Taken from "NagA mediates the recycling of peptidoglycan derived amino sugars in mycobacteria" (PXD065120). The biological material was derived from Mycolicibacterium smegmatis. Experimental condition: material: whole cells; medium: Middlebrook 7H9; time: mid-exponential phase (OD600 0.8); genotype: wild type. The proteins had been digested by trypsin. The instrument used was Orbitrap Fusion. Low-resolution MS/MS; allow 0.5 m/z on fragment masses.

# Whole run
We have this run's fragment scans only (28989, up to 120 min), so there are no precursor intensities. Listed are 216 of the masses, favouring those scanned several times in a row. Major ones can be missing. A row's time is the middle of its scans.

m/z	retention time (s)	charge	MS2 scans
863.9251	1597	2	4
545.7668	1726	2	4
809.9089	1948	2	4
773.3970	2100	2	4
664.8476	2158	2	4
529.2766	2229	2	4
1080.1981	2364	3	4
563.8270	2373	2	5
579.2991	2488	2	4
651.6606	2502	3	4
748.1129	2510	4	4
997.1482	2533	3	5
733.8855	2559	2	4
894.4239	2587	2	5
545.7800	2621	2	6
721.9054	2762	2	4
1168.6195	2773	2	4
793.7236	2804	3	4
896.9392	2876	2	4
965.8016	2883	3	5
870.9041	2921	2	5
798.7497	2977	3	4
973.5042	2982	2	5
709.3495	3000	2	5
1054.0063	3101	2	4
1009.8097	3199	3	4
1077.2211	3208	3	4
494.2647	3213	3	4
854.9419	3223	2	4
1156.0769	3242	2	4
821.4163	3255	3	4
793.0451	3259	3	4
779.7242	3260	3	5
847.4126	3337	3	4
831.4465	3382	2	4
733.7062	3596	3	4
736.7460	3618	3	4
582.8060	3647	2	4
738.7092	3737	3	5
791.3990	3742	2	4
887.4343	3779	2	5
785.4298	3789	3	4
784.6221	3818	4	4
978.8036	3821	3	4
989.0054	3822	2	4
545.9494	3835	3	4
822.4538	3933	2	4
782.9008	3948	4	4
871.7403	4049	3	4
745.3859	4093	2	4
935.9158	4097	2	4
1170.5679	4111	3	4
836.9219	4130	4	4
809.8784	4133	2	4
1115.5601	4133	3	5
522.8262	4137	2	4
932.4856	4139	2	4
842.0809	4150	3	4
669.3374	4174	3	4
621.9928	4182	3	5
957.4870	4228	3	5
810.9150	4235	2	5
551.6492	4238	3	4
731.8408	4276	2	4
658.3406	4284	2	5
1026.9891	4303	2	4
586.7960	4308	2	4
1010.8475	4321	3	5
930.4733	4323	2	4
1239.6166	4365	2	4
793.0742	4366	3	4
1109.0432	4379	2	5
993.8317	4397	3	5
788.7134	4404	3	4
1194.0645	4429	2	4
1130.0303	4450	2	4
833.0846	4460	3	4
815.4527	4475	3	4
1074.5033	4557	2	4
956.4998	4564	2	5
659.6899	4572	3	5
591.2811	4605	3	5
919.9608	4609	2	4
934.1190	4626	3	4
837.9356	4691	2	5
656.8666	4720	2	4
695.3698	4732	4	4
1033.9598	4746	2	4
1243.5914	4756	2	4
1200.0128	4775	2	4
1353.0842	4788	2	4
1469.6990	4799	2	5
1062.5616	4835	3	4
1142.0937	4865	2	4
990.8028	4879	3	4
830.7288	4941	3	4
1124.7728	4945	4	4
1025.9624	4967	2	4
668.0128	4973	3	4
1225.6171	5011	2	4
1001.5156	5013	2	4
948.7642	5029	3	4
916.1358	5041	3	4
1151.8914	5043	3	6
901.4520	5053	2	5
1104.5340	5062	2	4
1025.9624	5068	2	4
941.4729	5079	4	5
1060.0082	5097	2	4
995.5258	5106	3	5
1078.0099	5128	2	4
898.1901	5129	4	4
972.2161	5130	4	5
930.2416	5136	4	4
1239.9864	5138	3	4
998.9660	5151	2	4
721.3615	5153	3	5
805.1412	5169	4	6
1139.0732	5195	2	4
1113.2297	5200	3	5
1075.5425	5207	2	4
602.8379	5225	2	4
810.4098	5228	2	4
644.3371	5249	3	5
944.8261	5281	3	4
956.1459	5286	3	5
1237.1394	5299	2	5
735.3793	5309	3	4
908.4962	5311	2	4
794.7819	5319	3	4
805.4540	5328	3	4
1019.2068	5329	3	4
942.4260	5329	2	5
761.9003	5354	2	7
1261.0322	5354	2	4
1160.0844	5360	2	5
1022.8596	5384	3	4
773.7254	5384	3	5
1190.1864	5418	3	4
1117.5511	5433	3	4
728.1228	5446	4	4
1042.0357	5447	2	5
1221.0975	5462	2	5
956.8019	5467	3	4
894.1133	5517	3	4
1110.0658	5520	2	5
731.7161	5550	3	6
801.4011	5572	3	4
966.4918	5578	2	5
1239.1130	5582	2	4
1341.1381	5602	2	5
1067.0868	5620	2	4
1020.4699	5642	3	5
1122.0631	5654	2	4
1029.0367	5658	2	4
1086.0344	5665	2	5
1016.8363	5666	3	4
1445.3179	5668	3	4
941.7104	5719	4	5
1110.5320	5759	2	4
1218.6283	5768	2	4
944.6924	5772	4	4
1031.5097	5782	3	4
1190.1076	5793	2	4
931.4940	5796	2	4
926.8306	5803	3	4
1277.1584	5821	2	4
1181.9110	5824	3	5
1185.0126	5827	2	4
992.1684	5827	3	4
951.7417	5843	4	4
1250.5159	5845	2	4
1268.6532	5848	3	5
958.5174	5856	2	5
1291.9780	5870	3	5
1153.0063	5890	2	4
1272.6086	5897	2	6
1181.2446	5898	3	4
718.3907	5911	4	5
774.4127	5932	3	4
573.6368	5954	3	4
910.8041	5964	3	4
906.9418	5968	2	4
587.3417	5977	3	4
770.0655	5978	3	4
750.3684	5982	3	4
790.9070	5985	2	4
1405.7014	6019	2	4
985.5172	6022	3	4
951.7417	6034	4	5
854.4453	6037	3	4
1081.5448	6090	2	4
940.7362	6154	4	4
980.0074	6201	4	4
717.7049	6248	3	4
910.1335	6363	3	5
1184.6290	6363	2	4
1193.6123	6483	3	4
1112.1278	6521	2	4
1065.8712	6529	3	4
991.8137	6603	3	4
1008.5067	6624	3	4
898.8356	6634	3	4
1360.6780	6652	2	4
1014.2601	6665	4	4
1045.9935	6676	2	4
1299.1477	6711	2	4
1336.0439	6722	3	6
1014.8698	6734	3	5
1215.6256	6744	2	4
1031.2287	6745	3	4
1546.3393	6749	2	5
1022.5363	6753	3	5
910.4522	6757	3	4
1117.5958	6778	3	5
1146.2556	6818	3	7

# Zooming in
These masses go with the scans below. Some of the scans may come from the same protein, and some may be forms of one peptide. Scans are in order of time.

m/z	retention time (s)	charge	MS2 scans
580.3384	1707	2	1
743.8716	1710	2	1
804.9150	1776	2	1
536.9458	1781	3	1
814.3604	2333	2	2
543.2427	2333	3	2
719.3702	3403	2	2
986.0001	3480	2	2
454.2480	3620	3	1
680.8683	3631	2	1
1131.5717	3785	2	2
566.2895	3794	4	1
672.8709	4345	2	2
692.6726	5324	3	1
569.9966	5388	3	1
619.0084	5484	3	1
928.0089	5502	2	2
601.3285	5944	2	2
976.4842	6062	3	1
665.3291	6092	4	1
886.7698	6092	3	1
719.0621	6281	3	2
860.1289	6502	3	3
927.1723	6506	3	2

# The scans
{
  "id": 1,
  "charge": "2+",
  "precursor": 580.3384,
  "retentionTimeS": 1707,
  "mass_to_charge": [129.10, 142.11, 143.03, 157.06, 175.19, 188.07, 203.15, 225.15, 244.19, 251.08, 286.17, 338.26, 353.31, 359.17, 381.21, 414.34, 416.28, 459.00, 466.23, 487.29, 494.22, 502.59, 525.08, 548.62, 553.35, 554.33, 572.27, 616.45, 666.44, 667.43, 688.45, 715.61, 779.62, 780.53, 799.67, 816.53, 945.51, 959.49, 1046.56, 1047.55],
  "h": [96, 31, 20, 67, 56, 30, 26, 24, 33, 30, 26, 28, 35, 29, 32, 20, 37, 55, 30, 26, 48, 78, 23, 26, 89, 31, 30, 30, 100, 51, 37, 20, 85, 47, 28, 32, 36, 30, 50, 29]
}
Explained peaks: 175.19 is y1 +R, 416.28 is y4 +AVA, 553.35 is y5 +H, 666.44 is y6 +L, 779.62 is y7 +L, 459.00 is y8^2 +H, 502.59 is y9^2 +S, 157.06 is b2 +GV, 244.19 is b3 +S, 381.21 is b4 +H, 494.22 is b5 +L, 129.10 is a2, 554.33 is y5 isotope, 667.43 is y6 isotope, 780.53 is y7 isotope
Top hit: GVSHLLHAVAR
Confidence: confident, 99%
Competing matches: none
From: Glycosyl transferase (MSMEG_6484, A0R6A9)

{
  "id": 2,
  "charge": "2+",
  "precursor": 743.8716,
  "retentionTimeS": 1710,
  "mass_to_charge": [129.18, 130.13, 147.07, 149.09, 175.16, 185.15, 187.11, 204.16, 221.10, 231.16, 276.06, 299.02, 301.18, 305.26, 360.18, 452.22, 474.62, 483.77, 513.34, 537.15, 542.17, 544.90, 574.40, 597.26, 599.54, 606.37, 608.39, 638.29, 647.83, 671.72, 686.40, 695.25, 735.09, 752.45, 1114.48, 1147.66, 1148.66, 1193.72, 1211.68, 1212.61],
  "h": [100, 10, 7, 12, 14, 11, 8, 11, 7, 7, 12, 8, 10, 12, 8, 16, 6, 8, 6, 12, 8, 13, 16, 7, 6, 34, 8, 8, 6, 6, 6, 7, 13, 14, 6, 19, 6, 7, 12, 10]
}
Explained peaks: 147.07 is y1 +K, 204.16 is y2 +G, 305.26 is y3 +T, 452.22 is y4 +F, 608.39 is y6 +GV, 695.25 is y7 +S, 752.45 is y8 +G, 1114.48 is y11 +SM[+15.9949]Q, 1211.68 is y12 +P, 606.37 is y12^2, 276.06 is b2 +FK, 129.18 is y1-H2O, 187.11 is y2-NH3, 1193.72 is y12-H2O, 597.26 is y12-H2O^2, 735.09 is p-H2O^2, 1212.61 is y12 isotope
Top hit: FKPSM[+15.9949]QGSGVFTGK
Confidence: confident, 99%
Competing matches: none
From: Amidase, hydantoinase/carbamoylase (MSMEI_3921, I7GCP3)

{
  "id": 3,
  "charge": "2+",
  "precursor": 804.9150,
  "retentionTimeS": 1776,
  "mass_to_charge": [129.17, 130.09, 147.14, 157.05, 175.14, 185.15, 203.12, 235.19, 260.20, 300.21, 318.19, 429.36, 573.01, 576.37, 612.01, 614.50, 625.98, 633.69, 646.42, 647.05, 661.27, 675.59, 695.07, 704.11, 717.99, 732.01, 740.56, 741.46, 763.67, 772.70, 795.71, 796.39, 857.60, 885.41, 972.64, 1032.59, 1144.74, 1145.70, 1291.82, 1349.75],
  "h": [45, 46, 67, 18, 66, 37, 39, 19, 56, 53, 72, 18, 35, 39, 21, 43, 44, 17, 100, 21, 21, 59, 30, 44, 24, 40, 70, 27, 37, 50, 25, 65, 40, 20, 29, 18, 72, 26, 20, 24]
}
Explained peaks: 147.14 is y1 +K, 260.20 is y2 +I, 614.50 is y5 +RVV, 857.60 is y7 +KD, 429.36 is y7^2, 972.64 is y8 +D, 1144.74 is y10 +GD, 573.01 is y10^2, 1291.82 is y11 +F, 646.42 is y11^2, 704.11 is y12^2 +D, 203.12 is b2 +TT, 318.19 is b3 +D, 576.37 is b10^2, 625.98 is b11^2 +V, 1349.75 is b12 +V, 675.59 is b12^2, 732.01 is b13^2 +I, 129.17 is y1-H2O, 130.09 is y1-NH3, 185.15 is b2-H2O, 300.21 is b3-H2O, 175.14 is a2, 795.71 is p-H2O^2, 1145.70 is y10 isotope
Top hit: TTDFGDDKDRVVIK
Confidence: confident, 99%
Competing matches: none
From: Arginine--tRNA ligase (argS, Q9X5M0)

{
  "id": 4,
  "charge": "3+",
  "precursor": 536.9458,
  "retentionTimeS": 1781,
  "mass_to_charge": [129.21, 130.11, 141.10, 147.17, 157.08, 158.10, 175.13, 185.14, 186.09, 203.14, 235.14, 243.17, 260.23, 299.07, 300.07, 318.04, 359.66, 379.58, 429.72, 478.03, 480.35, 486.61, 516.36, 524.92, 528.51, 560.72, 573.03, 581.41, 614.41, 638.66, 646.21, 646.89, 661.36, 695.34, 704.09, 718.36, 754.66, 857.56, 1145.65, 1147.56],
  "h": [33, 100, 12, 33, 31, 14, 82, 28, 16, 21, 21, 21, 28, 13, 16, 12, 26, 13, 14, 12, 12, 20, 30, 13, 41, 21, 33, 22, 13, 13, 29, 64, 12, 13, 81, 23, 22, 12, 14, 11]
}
Same neutral mass as scan 3, at another charge and at about the same time. Shared peaks include scan 3's y1, y2, y5, y7, y7^2, y10^2, y11^2 and y12^2.
Explained peaks: 147.17 is y1 +K, 260.23 is y2 +I, 614.41 is y5 +RVV, 857.56 is y7 +KD, 429.72 is y7^2, 573.03 is y10^2 +GDD, 646.21 is y11^2 +F, 704.09 is y12^2 +D, 754.66 is y13^2 +T, 203.14 is b2 +TT, 318.04 is b3 +D, 129.21 is y1-H2O, 243.17 is y2-NH3, 478.03 is y8-H2O^2, 185.14 is b2-H2O, 300.07 is b3-H2O, 175.13 is a2
Top hit: TTDFGDDKDRVVIK
Confidence: confident, 99%
Competing matches: none
From: Arginine--tRNA ligase (argS, Q9X5M0)

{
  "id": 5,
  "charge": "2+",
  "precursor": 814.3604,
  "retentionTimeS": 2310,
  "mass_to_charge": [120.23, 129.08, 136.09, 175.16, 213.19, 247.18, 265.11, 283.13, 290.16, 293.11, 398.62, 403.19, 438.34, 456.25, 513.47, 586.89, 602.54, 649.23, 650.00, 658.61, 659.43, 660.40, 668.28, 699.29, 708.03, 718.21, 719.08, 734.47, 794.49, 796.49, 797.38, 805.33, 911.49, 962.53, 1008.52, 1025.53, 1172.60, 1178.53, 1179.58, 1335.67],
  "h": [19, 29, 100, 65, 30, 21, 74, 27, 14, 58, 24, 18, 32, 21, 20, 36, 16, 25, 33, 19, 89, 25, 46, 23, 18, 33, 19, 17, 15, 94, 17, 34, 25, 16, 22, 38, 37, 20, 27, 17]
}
Explained peaks: 175.16 is y1 +R, 290.16 is y2 +D, 403.19 is y3 +I, 602.54 is y5 +AQ, 659.43 is y6 +G, 796.49 is y7 +H, 398.62 is y7^2, 911.49 is y8 +D, 1025.53 is y9 +N, 513.47 is y9^2, 1172.60 is y10 +F, 586.89 is y10^2, 1335.67 is y11 +Y, 668.28 is y11^2, 293.11 is b2 +EY, 456.25 is b3 +Y, 699.29 is b5-H2O, 265.11 is a2, 1008.52 is y9-NH3 or b8-H2O, 805.33 is p-H2O^2, 120.23 is Imm-F, 136.09 is Imm-Y, 660.40 is y6 isotope, 797.38 is y7 isotope
Top hit: EYYFNDHGAQIDR
Confidence: confident, 99%
Competing matches: none
From: Arginine--tRNA ligase (argS, Q9X5M0)

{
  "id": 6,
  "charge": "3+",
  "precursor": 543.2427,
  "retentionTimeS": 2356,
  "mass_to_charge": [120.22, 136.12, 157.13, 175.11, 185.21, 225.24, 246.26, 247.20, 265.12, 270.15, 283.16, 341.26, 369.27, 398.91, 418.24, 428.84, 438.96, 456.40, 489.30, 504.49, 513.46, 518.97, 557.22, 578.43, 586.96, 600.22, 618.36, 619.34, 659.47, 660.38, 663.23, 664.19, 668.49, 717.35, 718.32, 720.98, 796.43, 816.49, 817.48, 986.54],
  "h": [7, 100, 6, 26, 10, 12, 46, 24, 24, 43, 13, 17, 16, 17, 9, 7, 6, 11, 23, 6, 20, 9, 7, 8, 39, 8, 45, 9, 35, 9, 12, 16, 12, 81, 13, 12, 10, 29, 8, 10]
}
The same neutral mass as scan 5, in a different charge state. The peaks in common include scan 5's y1, y6, y7, y7^2, y10^2 and y11^2.
Explained peaks: 175.11 is y1 +R, 659.47 is y6, 796.43 is y7 +H, 398.91 is y7^2, 586.96 is y10^2 +FND, 668.49 is y11^2 +Y, 717.35 is b5, 157.13 is y1-H2O, 504.49 is y9-H2O^2, 265.12 is a2, 456.40 is y8^2 or b3, 120.22 is Imm-F, 136.12 is Imm-Y, 660.38 is y6 isotope, 718.32 is b5 isotope
Top hit: EYYFNDHGAQIDR
Confidence: confident, 99%
Competing matches: none
From: Arginine--tRNA ligase (argS, Q9X5M0)

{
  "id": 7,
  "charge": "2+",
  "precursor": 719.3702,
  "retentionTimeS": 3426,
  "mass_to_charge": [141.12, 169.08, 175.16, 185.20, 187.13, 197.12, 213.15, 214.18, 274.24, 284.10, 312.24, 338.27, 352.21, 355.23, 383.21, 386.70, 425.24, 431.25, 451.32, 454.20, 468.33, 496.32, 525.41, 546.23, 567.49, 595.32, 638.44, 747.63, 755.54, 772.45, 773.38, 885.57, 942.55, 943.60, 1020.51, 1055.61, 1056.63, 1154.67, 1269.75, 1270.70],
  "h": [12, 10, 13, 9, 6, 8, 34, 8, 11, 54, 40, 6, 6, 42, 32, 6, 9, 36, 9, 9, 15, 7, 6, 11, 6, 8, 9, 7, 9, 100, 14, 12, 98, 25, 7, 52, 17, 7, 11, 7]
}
Explained peaks: 175.16 is y1 +R, 431.25 is y3 +QQ, 546.23 is y4 +D, 772.45 is y6 +PE, 386.70 is y6^2, 885.57 is y7 +L, 942.55 is y8 +G, 1055.61 is y9 +L, 1154.67 is y10 +V, 1269.75 is y11 +D, 169.08 is b2 +AP, 284.10 is b3 +D, 383.21 is b4 +V, 496.32 is b5 +L, 141.12 is a2, 355.23 is a4, 468.33 is a5, 525.41 is a6, 638.44 is a7, 773.38 is y6 isotope, 943.60 is y8 isotope, 1056.63 is y9 isotope, 1270.70 is y11 isotope
Top hit: APDVLGLPEDQQR
Confidence: confident, 99%
Competing matches: none
From: Arginine--tRNA ligase (argS, Q9X5M0)

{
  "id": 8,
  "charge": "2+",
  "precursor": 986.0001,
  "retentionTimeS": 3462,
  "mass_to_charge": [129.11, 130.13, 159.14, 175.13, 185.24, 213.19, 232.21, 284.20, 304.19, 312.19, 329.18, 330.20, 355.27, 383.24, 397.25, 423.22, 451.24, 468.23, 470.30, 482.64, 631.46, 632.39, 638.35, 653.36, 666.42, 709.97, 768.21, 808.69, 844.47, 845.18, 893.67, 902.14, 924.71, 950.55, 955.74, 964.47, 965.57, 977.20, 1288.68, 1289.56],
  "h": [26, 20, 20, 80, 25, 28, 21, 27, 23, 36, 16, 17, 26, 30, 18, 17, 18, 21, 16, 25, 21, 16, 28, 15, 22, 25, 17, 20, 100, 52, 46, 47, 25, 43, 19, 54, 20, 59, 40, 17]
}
Relative to scan 7, this peptide measures about 533.26 Da heavier. Recurring here: scan 7's b3, b4 and y1. Moved by the same mass, divided by the ion's charge: scan 7's y3 to 964.47 (y7 here), y6^2 to 653.36 (y10^2 here).
Explained peaks: 175.13 is y1 +R, 423.22 is y3 +TF, 964.47 is y7, 653.36 is y10^2 +PED, 709.97 is y11^2 +L, 844.47 is y14^2 +VLG, 902.14 is y15^2 +D, 950.55 is y16^2 +P, 284.20 is b3 +APD, 383.24 is b4 +V, 666.42 is b7 +LGL, 304.19 is y2-H2O, 1288.68 is y10-NH3, 355.27 is a4, 468.23 is a5, 638.35 is a7, 977.20 is p-H2O^2, 965.57 is y7 isotope, 1289.56 is y10-NH3 isotope
Top hit: APDVLGLPEDQQRETFR
Confidence: confident, 99%
Competing matches: none
From: Arginine--tRNA ligase (argS, Q9X5M0)

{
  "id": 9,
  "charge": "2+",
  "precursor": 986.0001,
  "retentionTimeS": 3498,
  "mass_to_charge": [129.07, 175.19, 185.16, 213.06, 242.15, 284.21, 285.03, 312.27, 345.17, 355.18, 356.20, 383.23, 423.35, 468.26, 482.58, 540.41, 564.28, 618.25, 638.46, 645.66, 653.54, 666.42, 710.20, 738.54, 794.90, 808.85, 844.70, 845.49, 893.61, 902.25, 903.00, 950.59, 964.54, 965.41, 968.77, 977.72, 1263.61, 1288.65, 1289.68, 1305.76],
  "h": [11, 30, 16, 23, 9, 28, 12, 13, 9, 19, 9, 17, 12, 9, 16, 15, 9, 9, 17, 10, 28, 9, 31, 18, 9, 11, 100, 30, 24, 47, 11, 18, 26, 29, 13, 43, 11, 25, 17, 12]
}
The same precursor as scan 8. Shared peaks include that scan's y1, y3, y7, y10^2, y11^2, y14^2, y15^2 and y16^2.
Explained peaks: 175.19 is y1 +R, 423.35 is y3 +TF, 964.54 is y7, 540.41 is y8^2 +D, 1305.76 is y10 +PE, 653.54 is y10^2, 710.20 is y11^2 +L, 738.54 is y12^2 +G, 794.90 is y13^2 +L, 844.70 is y14^2 +V, 902.25 is y15^2 +D, 950.59 is y16^2 +P, 284.21 is b3 +APD, 383.23 is b4 +V, 666.42 is b7 +LGL, 1263.61 is b12, 1288.65 is y10-NH3, 355.18 is a4, 468.26 is a5, 638.46 is a7, 1289.68 is y10-NH3 isotope
Top hit: APDVLGLPEDQQRETFR
Confidence: confident, 99%
Competing matches: none
From: Arginine--tRNA ligase (argS, Q9X5M0)

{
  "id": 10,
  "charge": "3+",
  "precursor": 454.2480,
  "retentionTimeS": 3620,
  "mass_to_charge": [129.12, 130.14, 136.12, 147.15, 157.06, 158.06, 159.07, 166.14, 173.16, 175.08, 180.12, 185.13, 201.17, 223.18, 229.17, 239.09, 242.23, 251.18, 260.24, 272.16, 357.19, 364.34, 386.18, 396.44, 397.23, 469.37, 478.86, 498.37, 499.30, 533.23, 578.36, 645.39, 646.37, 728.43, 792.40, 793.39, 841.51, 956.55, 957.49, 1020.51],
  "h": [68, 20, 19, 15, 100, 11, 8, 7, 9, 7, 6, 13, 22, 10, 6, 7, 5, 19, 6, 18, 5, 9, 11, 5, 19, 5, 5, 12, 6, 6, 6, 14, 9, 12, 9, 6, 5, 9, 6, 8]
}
Explained peaks: 147.15 is y1 +K, 260.24 is y2 +I, 397.23 is y3 +H, 498.37 is y4 +T, 645.39 is y5 +F, 792.40 is y6 +M[+15.9949], 1020.51 is y8 +DL, 185.13 is b2 +AI, 129.12 is y1-H2O, 157.06 is a2, 793.39 is y6 isotope
Top hit: AIGVDLM[+15.9949]FTHIK
Confidence: confident, 99%
Competing matches: none
From: Arginine--tRNA ligase (argS, Q9X5M0)

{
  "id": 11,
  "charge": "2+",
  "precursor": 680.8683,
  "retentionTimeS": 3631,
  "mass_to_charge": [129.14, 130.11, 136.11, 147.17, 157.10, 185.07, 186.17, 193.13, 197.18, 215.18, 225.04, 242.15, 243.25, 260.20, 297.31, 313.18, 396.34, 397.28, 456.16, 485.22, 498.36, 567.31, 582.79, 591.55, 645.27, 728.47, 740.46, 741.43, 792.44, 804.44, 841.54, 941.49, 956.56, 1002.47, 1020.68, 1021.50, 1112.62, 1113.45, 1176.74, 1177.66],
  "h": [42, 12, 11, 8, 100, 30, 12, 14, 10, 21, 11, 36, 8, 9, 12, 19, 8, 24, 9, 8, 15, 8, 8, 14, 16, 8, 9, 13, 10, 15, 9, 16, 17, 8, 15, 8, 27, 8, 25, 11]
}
The same neutral mass as scan 10, at another charge and at about the same time. The peaks in common include that scan's b2, y1, y2, y3, y4, y5, y6 and y8.
Explained peaks: 147.17 is y1 +K, 260.20 is y2 +I, 397.28 is y3 +H, 498.36 is y4 +T, 645.27 is y5 +F, 792.44 is y6 +M[+15.9949], 1020.68 is y8 +DL, 1176.74 is y10 +GV, 185.07 is b2 +AI, 242.15 is b3 +G, 456.16 is b5 +VD, 129.14 is y1-H2O, 1002.47 is y8-H2O, 157.10 is a2, 313.18 is a4, 1021.50 is y8 isotope, 1177.66 is y10 isotope
Top hit: AIGVDLM[+15.9949]FTHIK
Confidence: confident, 99%
Competing matches: none
From: Arginine--tRNA ligase (argS, Q9X5M0)

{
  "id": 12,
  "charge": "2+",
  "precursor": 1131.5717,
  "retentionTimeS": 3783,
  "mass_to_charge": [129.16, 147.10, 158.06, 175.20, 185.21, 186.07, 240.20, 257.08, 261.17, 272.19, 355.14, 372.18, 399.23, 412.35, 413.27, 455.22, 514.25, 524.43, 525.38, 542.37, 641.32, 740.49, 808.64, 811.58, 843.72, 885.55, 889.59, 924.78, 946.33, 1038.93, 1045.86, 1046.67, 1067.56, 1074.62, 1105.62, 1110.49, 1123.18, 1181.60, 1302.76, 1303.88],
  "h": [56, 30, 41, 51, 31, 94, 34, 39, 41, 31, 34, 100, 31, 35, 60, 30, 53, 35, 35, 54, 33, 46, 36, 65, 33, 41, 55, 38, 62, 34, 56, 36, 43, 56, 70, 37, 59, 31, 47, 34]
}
Explained peaks: 147.10 is y1 +K, 413.27 is y3 +HE, 514.25 is y4 +T, 740.49 is y6 +LL, 1105.62 is y9 +HLD, 811.58 is y14^2, 889.59 is y16^2 +GV, 1074.62 is y20^2, 186.07 is b2 +NA, 257.08 is b3 +A, 372.18 is b4 +D, 542.37 is b6 +LG, 641.32 is b7 +V, 129.16 is y1-H2O, 355.14 is b4-NH3, 158.06 is a2
Top hit: NAADLGVSVNTDHLDLLTHEK
Confidence: confident, 99%
Competing matches: none
From: Arginine--tRNA ligase (argS, Q9X5M0)

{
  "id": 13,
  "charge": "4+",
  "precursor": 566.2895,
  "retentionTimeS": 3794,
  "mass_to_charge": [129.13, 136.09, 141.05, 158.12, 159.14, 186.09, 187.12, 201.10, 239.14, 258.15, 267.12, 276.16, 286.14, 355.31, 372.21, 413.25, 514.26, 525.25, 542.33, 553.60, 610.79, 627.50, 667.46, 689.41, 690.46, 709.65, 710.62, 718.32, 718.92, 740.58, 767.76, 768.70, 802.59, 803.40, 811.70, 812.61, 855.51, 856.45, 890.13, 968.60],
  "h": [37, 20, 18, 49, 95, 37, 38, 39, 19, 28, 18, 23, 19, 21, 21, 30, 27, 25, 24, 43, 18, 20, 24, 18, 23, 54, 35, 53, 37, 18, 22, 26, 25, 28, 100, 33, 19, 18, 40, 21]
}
Same neutral mass as scan 12, at another charge and at about the same time. Shared peaks include scan 12's b2, b4, b6, y3, y4, y6 and y14^2.
Explained peaks: 276.16 is y2 +EK, 413.25 is y3 +H, 514.26 is y4 +T, 740.58 is y6 +LL, 855.51 is y7 +D, 968.60 is y8 +L, 553.60 is y9^2 +H, 610.79 is y10^2 +D, 718.32 is y12^2 +NT, 767.76 is y13^2 +V, 811.70 is y14^2 +S, 186.09 is b2 +NA, 372.21 is b4 +AD, 542.33 is b6 +LG, 129.13 is y1-H2O, 802.59 is y14-H2O^2, 239.14 is b3-H2O, 525.25 is b6-NH3, 158.12 is a2
Top hit: NAADLGVSVNTDHLDLLTHEK
Confidence: confident, 99%
Competing matches: none
From: Arginine--tRNA ligase (argS, Q9X5M0)

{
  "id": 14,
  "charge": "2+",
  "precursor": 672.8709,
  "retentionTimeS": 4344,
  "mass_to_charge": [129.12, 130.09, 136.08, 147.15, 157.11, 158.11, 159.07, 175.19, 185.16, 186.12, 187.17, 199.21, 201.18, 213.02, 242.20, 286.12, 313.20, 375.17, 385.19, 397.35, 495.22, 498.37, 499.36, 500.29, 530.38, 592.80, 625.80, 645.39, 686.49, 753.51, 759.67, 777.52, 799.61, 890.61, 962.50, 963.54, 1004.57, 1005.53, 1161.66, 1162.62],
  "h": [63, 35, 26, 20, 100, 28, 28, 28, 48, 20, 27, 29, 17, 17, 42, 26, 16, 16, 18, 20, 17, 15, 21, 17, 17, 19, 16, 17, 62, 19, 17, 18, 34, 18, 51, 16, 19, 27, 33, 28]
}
Compared with scan 11, the neutral mass is about 15.99 Da lighter. Shared peaks include scan 11's b2, b3, y1, y3, y4 and y5. Moved by the same mass: that scan's y8 to 1004.57.
Explained peaks: 147.15 is y1 +K, 397.35 is y3 +HI, 498.37 is y4 +T, 645.39 is y5 +F, 1004.57 is y8 +DLM, 185.16 is b2 +AI, 242.20 is b3 +G, 129.12 is y1-H2O, 157.11 is a2, 313.20 is a4
Top hit: AIGVDLMFTHIK
Confidence: confident, 99%
Competing matches: none
From: Arginine--tRNA ligase (argS, Q9X5M0)

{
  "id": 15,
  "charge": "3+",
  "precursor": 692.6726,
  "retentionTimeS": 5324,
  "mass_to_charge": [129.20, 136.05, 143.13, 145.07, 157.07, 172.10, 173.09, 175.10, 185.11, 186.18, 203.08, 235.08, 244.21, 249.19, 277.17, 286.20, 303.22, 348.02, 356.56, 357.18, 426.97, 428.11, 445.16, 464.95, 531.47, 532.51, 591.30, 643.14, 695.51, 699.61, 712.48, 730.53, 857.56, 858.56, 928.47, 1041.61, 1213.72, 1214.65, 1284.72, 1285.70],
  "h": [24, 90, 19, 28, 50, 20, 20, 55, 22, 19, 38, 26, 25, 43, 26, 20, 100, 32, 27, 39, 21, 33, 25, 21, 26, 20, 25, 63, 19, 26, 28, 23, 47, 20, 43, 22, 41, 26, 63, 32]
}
Explained peaks: 175.10 is y1 +R, 303.22 is y2 +K, 531.47 is y4 +LD, 857.56 is y6 +YY, 928.47 is y7 +A, 464.95 is y7^2, 1041.61 is y8 +L, 1213.72 is y10 +GD, 1284.72 is y11 +A, 643.14 is y11^2, 699.61 is y12^2 +I, 203.08 is b2 +SD, 445.16 is b5 +GNA, 157.07 is y1-H2O, 286.20 is y2-NH3, 185.11 is b2-H2O, 428.11 is b5-NH3, 136.05 is Imm-Y, 858.56 is y6 isotope, 1214.65 is y10 isotope, 1285.70 is y11 isotope
Top hit: SDGNAAYIAGDLAYYLDKR
Confidence: confident, 99%
Competing matches: none
From: Arginine--tRNA ligase (argS, Q9X5M0)

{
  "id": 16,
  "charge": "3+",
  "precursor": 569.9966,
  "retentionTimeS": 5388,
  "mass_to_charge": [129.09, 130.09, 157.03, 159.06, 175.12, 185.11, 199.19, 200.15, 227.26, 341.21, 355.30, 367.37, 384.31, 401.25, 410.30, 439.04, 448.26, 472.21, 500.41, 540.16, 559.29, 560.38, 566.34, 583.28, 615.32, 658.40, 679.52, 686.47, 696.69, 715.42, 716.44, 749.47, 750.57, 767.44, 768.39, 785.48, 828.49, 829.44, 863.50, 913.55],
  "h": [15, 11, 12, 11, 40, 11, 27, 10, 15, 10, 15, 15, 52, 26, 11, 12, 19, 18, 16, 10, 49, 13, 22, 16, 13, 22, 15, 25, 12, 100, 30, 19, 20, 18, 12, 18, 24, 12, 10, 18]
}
Explained peaks: 175.12 is y1 +R, 401.25 is y3 +PE, 472.21 is y4 +A, 559.29 is y5 +S, 658.40 is y6 +V, 715.42 is y7 +G, 828.49 is y8 +L, 341.21 is b3 +QVI, 583.28 is b6 +ANG, 384.31 is b8^2 +LA, 749.47 is b8-H2O, 566.34 is b6-NH3 or b12-H2O^2, 767.44 is b8 or b16^2, 560.38 is y5 isotope, 716.44 is y7 isotope, 829.44 is y8 isotope
Top hit: QVIANGLAILGVSAPER
Confidence: confident, 99%
Competing matches: none
From: Arginine--tRNA ligase (argS, Q9X5M0)

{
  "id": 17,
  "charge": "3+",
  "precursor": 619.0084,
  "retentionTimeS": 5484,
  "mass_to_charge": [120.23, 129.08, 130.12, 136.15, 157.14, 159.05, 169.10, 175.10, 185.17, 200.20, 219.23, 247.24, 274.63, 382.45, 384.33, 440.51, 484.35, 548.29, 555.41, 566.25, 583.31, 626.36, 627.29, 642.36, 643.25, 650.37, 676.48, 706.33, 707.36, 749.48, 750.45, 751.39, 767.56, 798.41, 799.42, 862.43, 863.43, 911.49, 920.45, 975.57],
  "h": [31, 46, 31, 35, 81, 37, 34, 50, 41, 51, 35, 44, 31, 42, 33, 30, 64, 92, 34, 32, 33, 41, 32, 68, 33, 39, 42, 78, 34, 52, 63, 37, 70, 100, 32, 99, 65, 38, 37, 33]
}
Compared with scan 16, this peptide measures about 147.04 Da heavier. Recurring here: that scan's b6. Moved by the same mass: scan 16's y3 to 548.29 (y4 here), y5 to 706.33 (y6 here), y7 to 862.43 (y8 here), y8 to 975.57 (y9 here).
Explained peaks: 548.29 is y4, 706.33 is y6 +SA, 862.43 is y8 +GV, 975.57 is y9 +L, 583.31 is b6, 440.51 is b9^2 +LAI, 200.20 is a2, 767.56 is b8 or b16^2, 707.36 is y6 isotope, 863.43 is y8 isotope
Top hit: QVIANGLAILGVSAPERM[+15.9949]
Confidence: probable, 90%
Competing matches: none
From: Arginine--tRNA ligase (argS, Q9X5M0)

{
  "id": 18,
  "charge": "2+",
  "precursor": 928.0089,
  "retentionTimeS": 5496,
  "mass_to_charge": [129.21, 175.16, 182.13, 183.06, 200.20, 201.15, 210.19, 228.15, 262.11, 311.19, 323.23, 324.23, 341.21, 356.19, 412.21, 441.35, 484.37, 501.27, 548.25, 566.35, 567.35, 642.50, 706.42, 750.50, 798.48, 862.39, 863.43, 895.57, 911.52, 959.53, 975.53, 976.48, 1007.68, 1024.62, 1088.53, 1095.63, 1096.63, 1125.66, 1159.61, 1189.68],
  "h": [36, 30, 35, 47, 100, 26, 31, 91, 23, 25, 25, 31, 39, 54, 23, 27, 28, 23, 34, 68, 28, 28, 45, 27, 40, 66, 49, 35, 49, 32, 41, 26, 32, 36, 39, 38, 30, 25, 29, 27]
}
Same neutral mass as scan 17, in a different charge state and at about the same time. Recurring here: that scan's y4, y6, y8 and y9.
Explained peaks: 548.25 is y4, 706.42 is y6 +SA, 862.39 is y8 +GV, 975.53 is y9 +L, 1088.53 is y10 +I, 1159.61 is y11 +A, 228.15 is b2 +QV, 341.21 is b3 +I, 412.21 is b4 +A, 210.19 is b2-H2O, 323.23 is b3-H2O, 324.23 is b3-NH3, 566.35 is b6-NH3, 750.50 is b8-NH3, 200.20 is a2, 567.35 is b6-NH3 isotope, 976.48 is y9 isotope
Top hit: QVIANGLAILGVSAPERM[+15.9949]
Confidence: confident, 99%
Competing matches: none
From: Arginine--tRNA ligase (argS, Q9X5M0)

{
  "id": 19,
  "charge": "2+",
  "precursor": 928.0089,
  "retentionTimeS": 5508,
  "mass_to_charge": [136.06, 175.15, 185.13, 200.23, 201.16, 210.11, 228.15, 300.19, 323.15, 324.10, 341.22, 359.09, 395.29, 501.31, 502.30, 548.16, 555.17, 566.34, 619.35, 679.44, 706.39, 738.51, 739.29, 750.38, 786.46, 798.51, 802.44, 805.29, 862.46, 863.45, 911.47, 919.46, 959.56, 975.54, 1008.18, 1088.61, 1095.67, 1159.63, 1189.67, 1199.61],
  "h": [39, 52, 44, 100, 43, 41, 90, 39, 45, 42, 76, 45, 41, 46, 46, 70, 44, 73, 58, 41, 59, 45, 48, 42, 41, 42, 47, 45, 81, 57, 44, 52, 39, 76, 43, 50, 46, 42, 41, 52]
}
The same precursor as scan 18 and at about the same time. Shared peaks include scan 18's b2, b3, y4, y6, y8, y9, y10 and y11.
Explained peaks: 548.16 is y4, 619.35 is y5 +A, 706.39 is y6 +S, 805.29 is y7 +V, 862.46 is y8 +G, 975.54 is y9 +L, 1088.61 is y10 +I, 1159.63 is y11 +A, 228.15 is b2 +QV, 341.22 is b3 +I, 210.11 is b2-H2O, 395.29 is b4-NH3, 566.34 is b6-NH3, 679.44 is b7-NH3, 200.23 is a2, 863.45 is y8 isotope
Top hit: QVIANGLAILGVSAPERM[+15.9949]
Confidence: confident, 99%
Competing matches: none
From: Arginine--tRNA ligase (argS, Q9X5M0)

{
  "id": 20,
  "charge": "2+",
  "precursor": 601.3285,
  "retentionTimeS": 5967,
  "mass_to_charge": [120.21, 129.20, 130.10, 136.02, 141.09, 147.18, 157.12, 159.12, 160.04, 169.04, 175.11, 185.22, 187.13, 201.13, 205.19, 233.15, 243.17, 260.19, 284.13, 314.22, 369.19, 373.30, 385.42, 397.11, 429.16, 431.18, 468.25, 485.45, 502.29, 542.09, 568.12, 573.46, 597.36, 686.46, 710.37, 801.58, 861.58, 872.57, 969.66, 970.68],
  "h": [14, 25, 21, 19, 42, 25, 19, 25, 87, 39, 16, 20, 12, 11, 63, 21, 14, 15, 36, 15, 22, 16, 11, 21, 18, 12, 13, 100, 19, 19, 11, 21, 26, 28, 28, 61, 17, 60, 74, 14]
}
Explained peaks: 147.18 is y1 +K, 260.19 is y2 +L, 373.30 is y3 +L, 502.29 is y4 +E, 573.46 is y5 +A, 686.46 is y6 +L, 801.58 is y7 +D, 872.57 is y8 +A, 969.66 is y9 +P, 485.45 is y9^2, 233.15 is b2 +MT, 129.20 is y1-H2O, 205.19 is a2, 970.68 is y9 isotope
Top hit: MTPADLAELLK
Confidence: confident, 99%
Competing matches: none
From: Arginine--tRNA ligase (argS, Q9X5M0)

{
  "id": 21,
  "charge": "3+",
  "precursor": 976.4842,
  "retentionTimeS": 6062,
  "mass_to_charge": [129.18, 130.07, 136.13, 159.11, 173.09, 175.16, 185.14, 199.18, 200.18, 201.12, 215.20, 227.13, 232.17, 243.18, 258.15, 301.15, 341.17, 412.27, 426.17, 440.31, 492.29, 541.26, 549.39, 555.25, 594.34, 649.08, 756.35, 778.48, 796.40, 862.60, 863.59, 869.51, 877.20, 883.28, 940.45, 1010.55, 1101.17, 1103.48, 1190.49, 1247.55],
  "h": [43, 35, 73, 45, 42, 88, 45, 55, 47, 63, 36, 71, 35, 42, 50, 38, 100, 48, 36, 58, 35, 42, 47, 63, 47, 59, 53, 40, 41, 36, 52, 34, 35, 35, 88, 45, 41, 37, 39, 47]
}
Explained peaks: 175.16 is y1 +R, 232.17 is y2 +G, 594.34 is y5 +QYA, 796.40 is y7 +SD, 883.28 is y8 +S, 940.45 is y9 +G, 1103.48 is y10 +Y, 1190.49 is y11 +S, 1247.55 is y12 +G, 243.18 is b2 +IE, 756.35 is b8, 1101.17 is b23-H2O^2, 215.20 is a2, 869.51 is b9 or b18^2, 136.13 is Imm-Y
Top hit: IEASAQGVIITNVLAAEGSYGSSDQYAGR
Confidence: probable, 90%
Competing matches: none
From: Arginine--tRNA ligase (argS, Q9X5M0)

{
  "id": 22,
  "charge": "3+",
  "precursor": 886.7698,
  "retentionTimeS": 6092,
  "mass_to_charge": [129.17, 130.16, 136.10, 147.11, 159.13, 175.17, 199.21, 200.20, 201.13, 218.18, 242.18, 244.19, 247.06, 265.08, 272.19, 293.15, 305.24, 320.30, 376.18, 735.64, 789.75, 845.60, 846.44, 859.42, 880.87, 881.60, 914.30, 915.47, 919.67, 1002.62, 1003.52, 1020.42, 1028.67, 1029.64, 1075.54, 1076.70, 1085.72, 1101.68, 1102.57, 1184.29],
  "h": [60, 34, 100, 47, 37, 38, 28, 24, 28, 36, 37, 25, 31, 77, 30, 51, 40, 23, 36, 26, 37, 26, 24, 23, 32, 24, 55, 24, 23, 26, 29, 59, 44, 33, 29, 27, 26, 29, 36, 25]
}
Compared with scan 5, the neutral mass is about 1030.58 Da heavier. Recurring here: scan 5's b2. Moved by the same mass, divided by the ion's charge: that scan's y7^2 to 914.30 (y17^2 here), y9^2 to 1028.67 (y19^2 here).
Explained peaks: 147.11 is y1 +K, 218.18 is y2 +A, 305.24 is y3 +S, 376.18 is y4 +A, 845.60 is y16^2, 914.30 is y17^2 +H, 1028.67 is y19^2 +ND, 789.75 is y21^3 +YF, 293.15 is b2 +EY, 1085.72 is b18^2, 129.17 is y1-H2O, 201.13 is y2-NH3, 919.67 is b15-H2O^2, 265.08 is a2, 880.87 is p-H2O^3, 136.10 is Imm-Y
Top hit: EYYFNDHGAQIDRFVNSLIASAK
Confidence: probable, 90%
Competing matches: none
From: Arginine--tRNA ligase (argS, Q9X5M0)

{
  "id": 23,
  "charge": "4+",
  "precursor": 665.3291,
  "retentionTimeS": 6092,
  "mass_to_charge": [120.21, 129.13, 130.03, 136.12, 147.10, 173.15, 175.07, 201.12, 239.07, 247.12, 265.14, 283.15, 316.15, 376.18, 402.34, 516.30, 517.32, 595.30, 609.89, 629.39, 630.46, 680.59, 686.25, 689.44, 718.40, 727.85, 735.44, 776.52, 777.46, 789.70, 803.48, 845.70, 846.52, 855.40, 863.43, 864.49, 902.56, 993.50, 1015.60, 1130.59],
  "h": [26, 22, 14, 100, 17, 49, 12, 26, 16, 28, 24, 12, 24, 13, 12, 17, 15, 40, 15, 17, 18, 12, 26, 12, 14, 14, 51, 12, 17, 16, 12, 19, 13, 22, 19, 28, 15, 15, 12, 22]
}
The same neutral mass as scan 22, at another charge and at about the same time. The peaks in common include that scan's y1, y4, y16^2 and y21^3.
Explained peaks: 147.10 is y1 +K, 376.18 is y4 +ASA, 689.44 is y7 +SLI, 803.48 is y8 +N, 402.34 is y8^2, 902.56 is y9 +V, 845.70 is y16^2, 609.89 is y17^3 +H, 735.44 is y20^3 +FND, 789.70 is y21^3 +Y, 129.13 is y1-H2O, 201.12 is y2-NH3, 265.14 is a2, 120.21 is Imm-F, 136.12 is Imm-Y
Top hit: EYYFNDHGAQIDRFVNSLIASAK
Confidence: probable, 90%
Competing matches: none
From: Arginine--tRNA ligase (argS, Q9X5M0)

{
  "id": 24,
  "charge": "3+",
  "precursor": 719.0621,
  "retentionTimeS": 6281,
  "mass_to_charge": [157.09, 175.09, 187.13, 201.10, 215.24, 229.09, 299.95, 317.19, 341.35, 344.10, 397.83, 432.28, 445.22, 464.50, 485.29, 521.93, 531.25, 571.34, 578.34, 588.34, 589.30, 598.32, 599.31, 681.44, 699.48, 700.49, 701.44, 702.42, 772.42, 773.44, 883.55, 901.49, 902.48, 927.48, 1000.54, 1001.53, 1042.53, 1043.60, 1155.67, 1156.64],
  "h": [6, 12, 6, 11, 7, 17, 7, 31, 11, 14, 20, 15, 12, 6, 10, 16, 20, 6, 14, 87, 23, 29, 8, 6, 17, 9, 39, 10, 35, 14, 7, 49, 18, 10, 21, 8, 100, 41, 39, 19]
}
Explained peaks: 175.09 is y1 +R, 317.19 is y3 +AA, 432.28 is y4 +D, 531.25 is y5 +V, 588.34 is y6 +G, 701.44 is y7 +I, 772.42 is y8 +A, 901.49 is y9 +E, 1000.54 is y10 +V, 485.29 is b5, 598.32 is b6 +I, 299.95 is b6^2, 699.48 is b7 +T, 464.50 is b9^2 +LD, 1042.53 is b10 +D, 521.93 is b10^2, 1155.67 is b11 +L, 578.34 is b11^2, 157.09 is y1-H2O, 229.09 is y2-NH3, 571.34 is y6-NH3, 883.55 is y9-H2O, 681.44 is b7-H2O, 589.30 is y6 isotope, 599.31 is b6 isotope, 700.49 is b7 isotope, 702.42 is y7 isotope, 773.44 is y8 isotope, 902.48 is y9 isotope, 1001.53 is y10 isotope, 1043.60 is b10 isotope, 1156.64 is b11 isotope
Top hit: RAGTVITLDDLVEAIGVDAAR
Confidence: confident, 99%
Competing matches: none
From: Arginine--tRNA ligase (argS, Q9X5M0)

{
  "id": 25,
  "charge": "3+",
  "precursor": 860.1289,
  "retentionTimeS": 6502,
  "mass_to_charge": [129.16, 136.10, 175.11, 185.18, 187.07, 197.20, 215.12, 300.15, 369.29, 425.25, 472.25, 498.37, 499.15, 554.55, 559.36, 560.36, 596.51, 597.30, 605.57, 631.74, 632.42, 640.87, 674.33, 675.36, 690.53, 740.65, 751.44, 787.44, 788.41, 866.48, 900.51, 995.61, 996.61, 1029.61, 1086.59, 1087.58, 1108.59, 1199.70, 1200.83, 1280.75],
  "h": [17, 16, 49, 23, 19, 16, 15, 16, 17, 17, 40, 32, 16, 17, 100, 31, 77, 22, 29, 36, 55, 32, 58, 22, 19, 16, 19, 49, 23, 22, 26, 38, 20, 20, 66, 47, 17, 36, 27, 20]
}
Explained peaks: 175.11 is y1 +R, 472.25 is y4 +PAE, 559.36 is y5 +S, 674.33 is y6 +D, 787.44 is y7 +L, 900.51 is y8 +L, 1029.61 is y9 +E, 1086.59 is y10 +G, 1199.70 is y11 +L, 369.29 is b3 +LVR, 751.44 is b7, 866.48 is b8 +D, 995.61 is b9 +E, 498.37 is b9^2, 1108.59 is b10 +L, 605.57 is b11^2 +T, 1280.75 is b12 +A, 640.87 is b12^2, 690.53 is b13^2 +V, 185.18 is a2 or b3^2, 560.36 is y5 isotope, 675.36 is y6 isotope, 788.41 is y7 isotope, 996.61 is b9 isotope, 1087.58 is y10 isotope, 1200.83 is y11 isotope
Top hit: LVRPADVDELTAVLGELLDSPAER
Confidence: confident, 99%
Competing matches: none
From: Glycosyl transferase (MSMEG_6484, A0R6A9)

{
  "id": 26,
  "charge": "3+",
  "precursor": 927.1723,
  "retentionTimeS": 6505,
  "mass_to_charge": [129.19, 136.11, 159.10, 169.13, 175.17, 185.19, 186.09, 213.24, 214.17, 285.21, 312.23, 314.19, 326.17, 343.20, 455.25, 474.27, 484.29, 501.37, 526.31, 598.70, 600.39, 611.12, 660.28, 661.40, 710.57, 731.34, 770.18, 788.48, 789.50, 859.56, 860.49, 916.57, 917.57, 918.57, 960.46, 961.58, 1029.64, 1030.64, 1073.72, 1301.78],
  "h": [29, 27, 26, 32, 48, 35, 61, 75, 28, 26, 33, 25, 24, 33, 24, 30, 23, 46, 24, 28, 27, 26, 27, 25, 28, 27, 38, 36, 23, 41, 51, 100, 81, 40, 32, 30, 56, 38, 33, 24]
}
Explained peaks: 175.17 is y1 +R, 501.37 is y4 +NLV, 600.39 is y5 +V, 731.34 is y6 +M, 859.56 is y7 +Q, 916.57 is y8 +G, 1029.64 is y9 +I, 455.25 is b5, 526.31 is b6 +A, 710.57 is b8 +AL, 770.18 is b16^2, 484.29 is y4-NH3, 285.21 is a3, 1030.64 is y9 isotope
Top hit: LKAAAAALGDDPDTVEVLIGQMVNLVR
Confidence: probable, 90%
Competing matches: none
From: Arginine--tRNA ligase (argS, Q9X5M0)

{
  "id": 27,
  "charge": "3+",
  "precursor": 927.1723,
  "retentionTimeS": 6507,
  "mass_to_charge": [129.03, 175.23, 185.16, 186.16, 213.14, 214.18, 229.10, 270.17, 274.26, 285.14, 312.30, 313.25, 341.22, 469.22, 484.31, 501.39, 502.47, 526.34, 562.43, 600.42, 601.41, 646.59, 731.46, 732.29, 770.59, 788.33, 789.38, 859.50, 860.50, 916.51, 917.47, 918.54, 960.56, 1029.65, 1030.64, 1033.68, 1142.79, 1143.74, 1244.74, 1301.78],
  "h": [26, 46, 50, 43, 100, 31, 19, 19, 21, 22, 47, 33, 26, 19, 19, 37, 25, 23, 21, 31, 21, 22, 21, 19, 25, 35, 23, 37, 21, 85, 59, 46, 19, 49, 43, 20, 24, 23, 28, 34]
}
The same precursor as scan 26 and at about the same time. Shared peaks include that scan's b6, y1, y4, y5, y6, y7, y8 and y9.
Explained peaks: 175.23 is y1 +R, 274.26 is y2 +V, 501.39 is y4 +NL, 600.42 is y5 +V, 731.46 is y6 +M, 859.50 is y7 +Q, 916.51 is y8 +G, 1029.65 is y9 +I, 1142.79 is y10 +L, 526.34 is b6, 484.31 is y4-NH3, 1244.74 is b25-H2O^2, 860.50 is y7 isotope, 917.47 is y8 isotope
Top hit: LKAAAAALGDDPDTVEVLIGQMVNLVR
Confidence: probable, 90%
Competing matches: none
From: Arginine--tRNA ligase (argS, Q9X5M0)

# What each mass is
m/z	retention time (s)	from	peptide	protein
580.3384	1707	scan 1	GVSHLLHAVAR	Glycosyl transferase (A0R6A9)
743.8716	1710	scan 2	FKPSM[+15.9949]QGSGVFTGK	Amidase, hydantoinase/carbamoylase (I7GCP3)
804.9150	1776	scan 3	TTDFGDDKDRVVIK	argS
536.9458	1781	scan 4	TTDFGDDKDRVVIK	argS
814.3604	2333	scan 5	EYYFNDHGAQIDR	argS
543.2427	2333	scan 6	EYYFNDHGAQIDR	argS
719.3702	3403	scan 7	APDVLGLPEDQQR	argS
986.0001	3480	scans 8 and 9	APDVLGLPEDQQRETFR	argS
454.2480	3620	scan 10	AIGVDLM[+15.9949]FTHIK	argS
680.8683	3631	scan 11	AIGVDLM[+15.9949]FTHIK	argS
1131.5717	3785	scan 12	NAADLGVSVNTDHLDLLTHEK	argS
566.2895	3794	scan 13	NAADLGVSVNTDHLDLLTHEK	argS
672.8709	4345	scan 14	AIGVDLMFTHIK	argS
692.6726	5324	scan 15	SDGNAAYIAGDLAYYLDKR	argS
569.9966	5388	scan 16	QVIANGLAILGVSAPER	argS
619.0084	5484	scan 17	QVIANGLAILGVSAPERM[+15.9949]	argS
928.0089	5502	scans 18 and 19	QVIANGLAILGVSAPERM[+15.9949]	argS
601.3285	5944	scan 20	MTPADLAELLK	argS
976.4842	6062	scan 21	IEASAQGVIITNVLAAEGSYGSSDQYAGR	argS
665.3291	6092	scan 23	EYYFNDHGAQIDRFVNSLIASAK	argS
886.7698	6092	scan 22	EYYFNDHGAQIDRFVNSLIASAK	argS
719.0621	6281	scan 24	RAGTVITLDDLVEAIGVDAAR	argS
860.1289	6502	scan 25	LVRPADVDELTAVLGELLDSPAER	Glycosyl transferase (A0R6A9)
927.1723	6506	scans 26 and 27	LKAAAAALGDDPDTVEVLIGQMVNLVR	argS

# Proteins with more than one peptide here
- Scans 1 and 25: 2 peptides of Glycosyl transferase (MSMEG_6484, A0R6A9). These scans cover residues 241-251 and 350-373 of its 413 residues.
- Scans 3, 4, 5, 6, 7, 8, 9, 10, 11, 12, 13, 14, 15, 16, 17, 18, 19, 20, 21, 22, 23, 24, 26 and 27: 14 peptides of Arginine--tRNA ligase (argS, Q9X5M0). These scans cover residues 1-11, 93-121, 164-186, 211-239, 288-320, 342-368, 378-398, 442-462 and 533-550 of its 550 residues.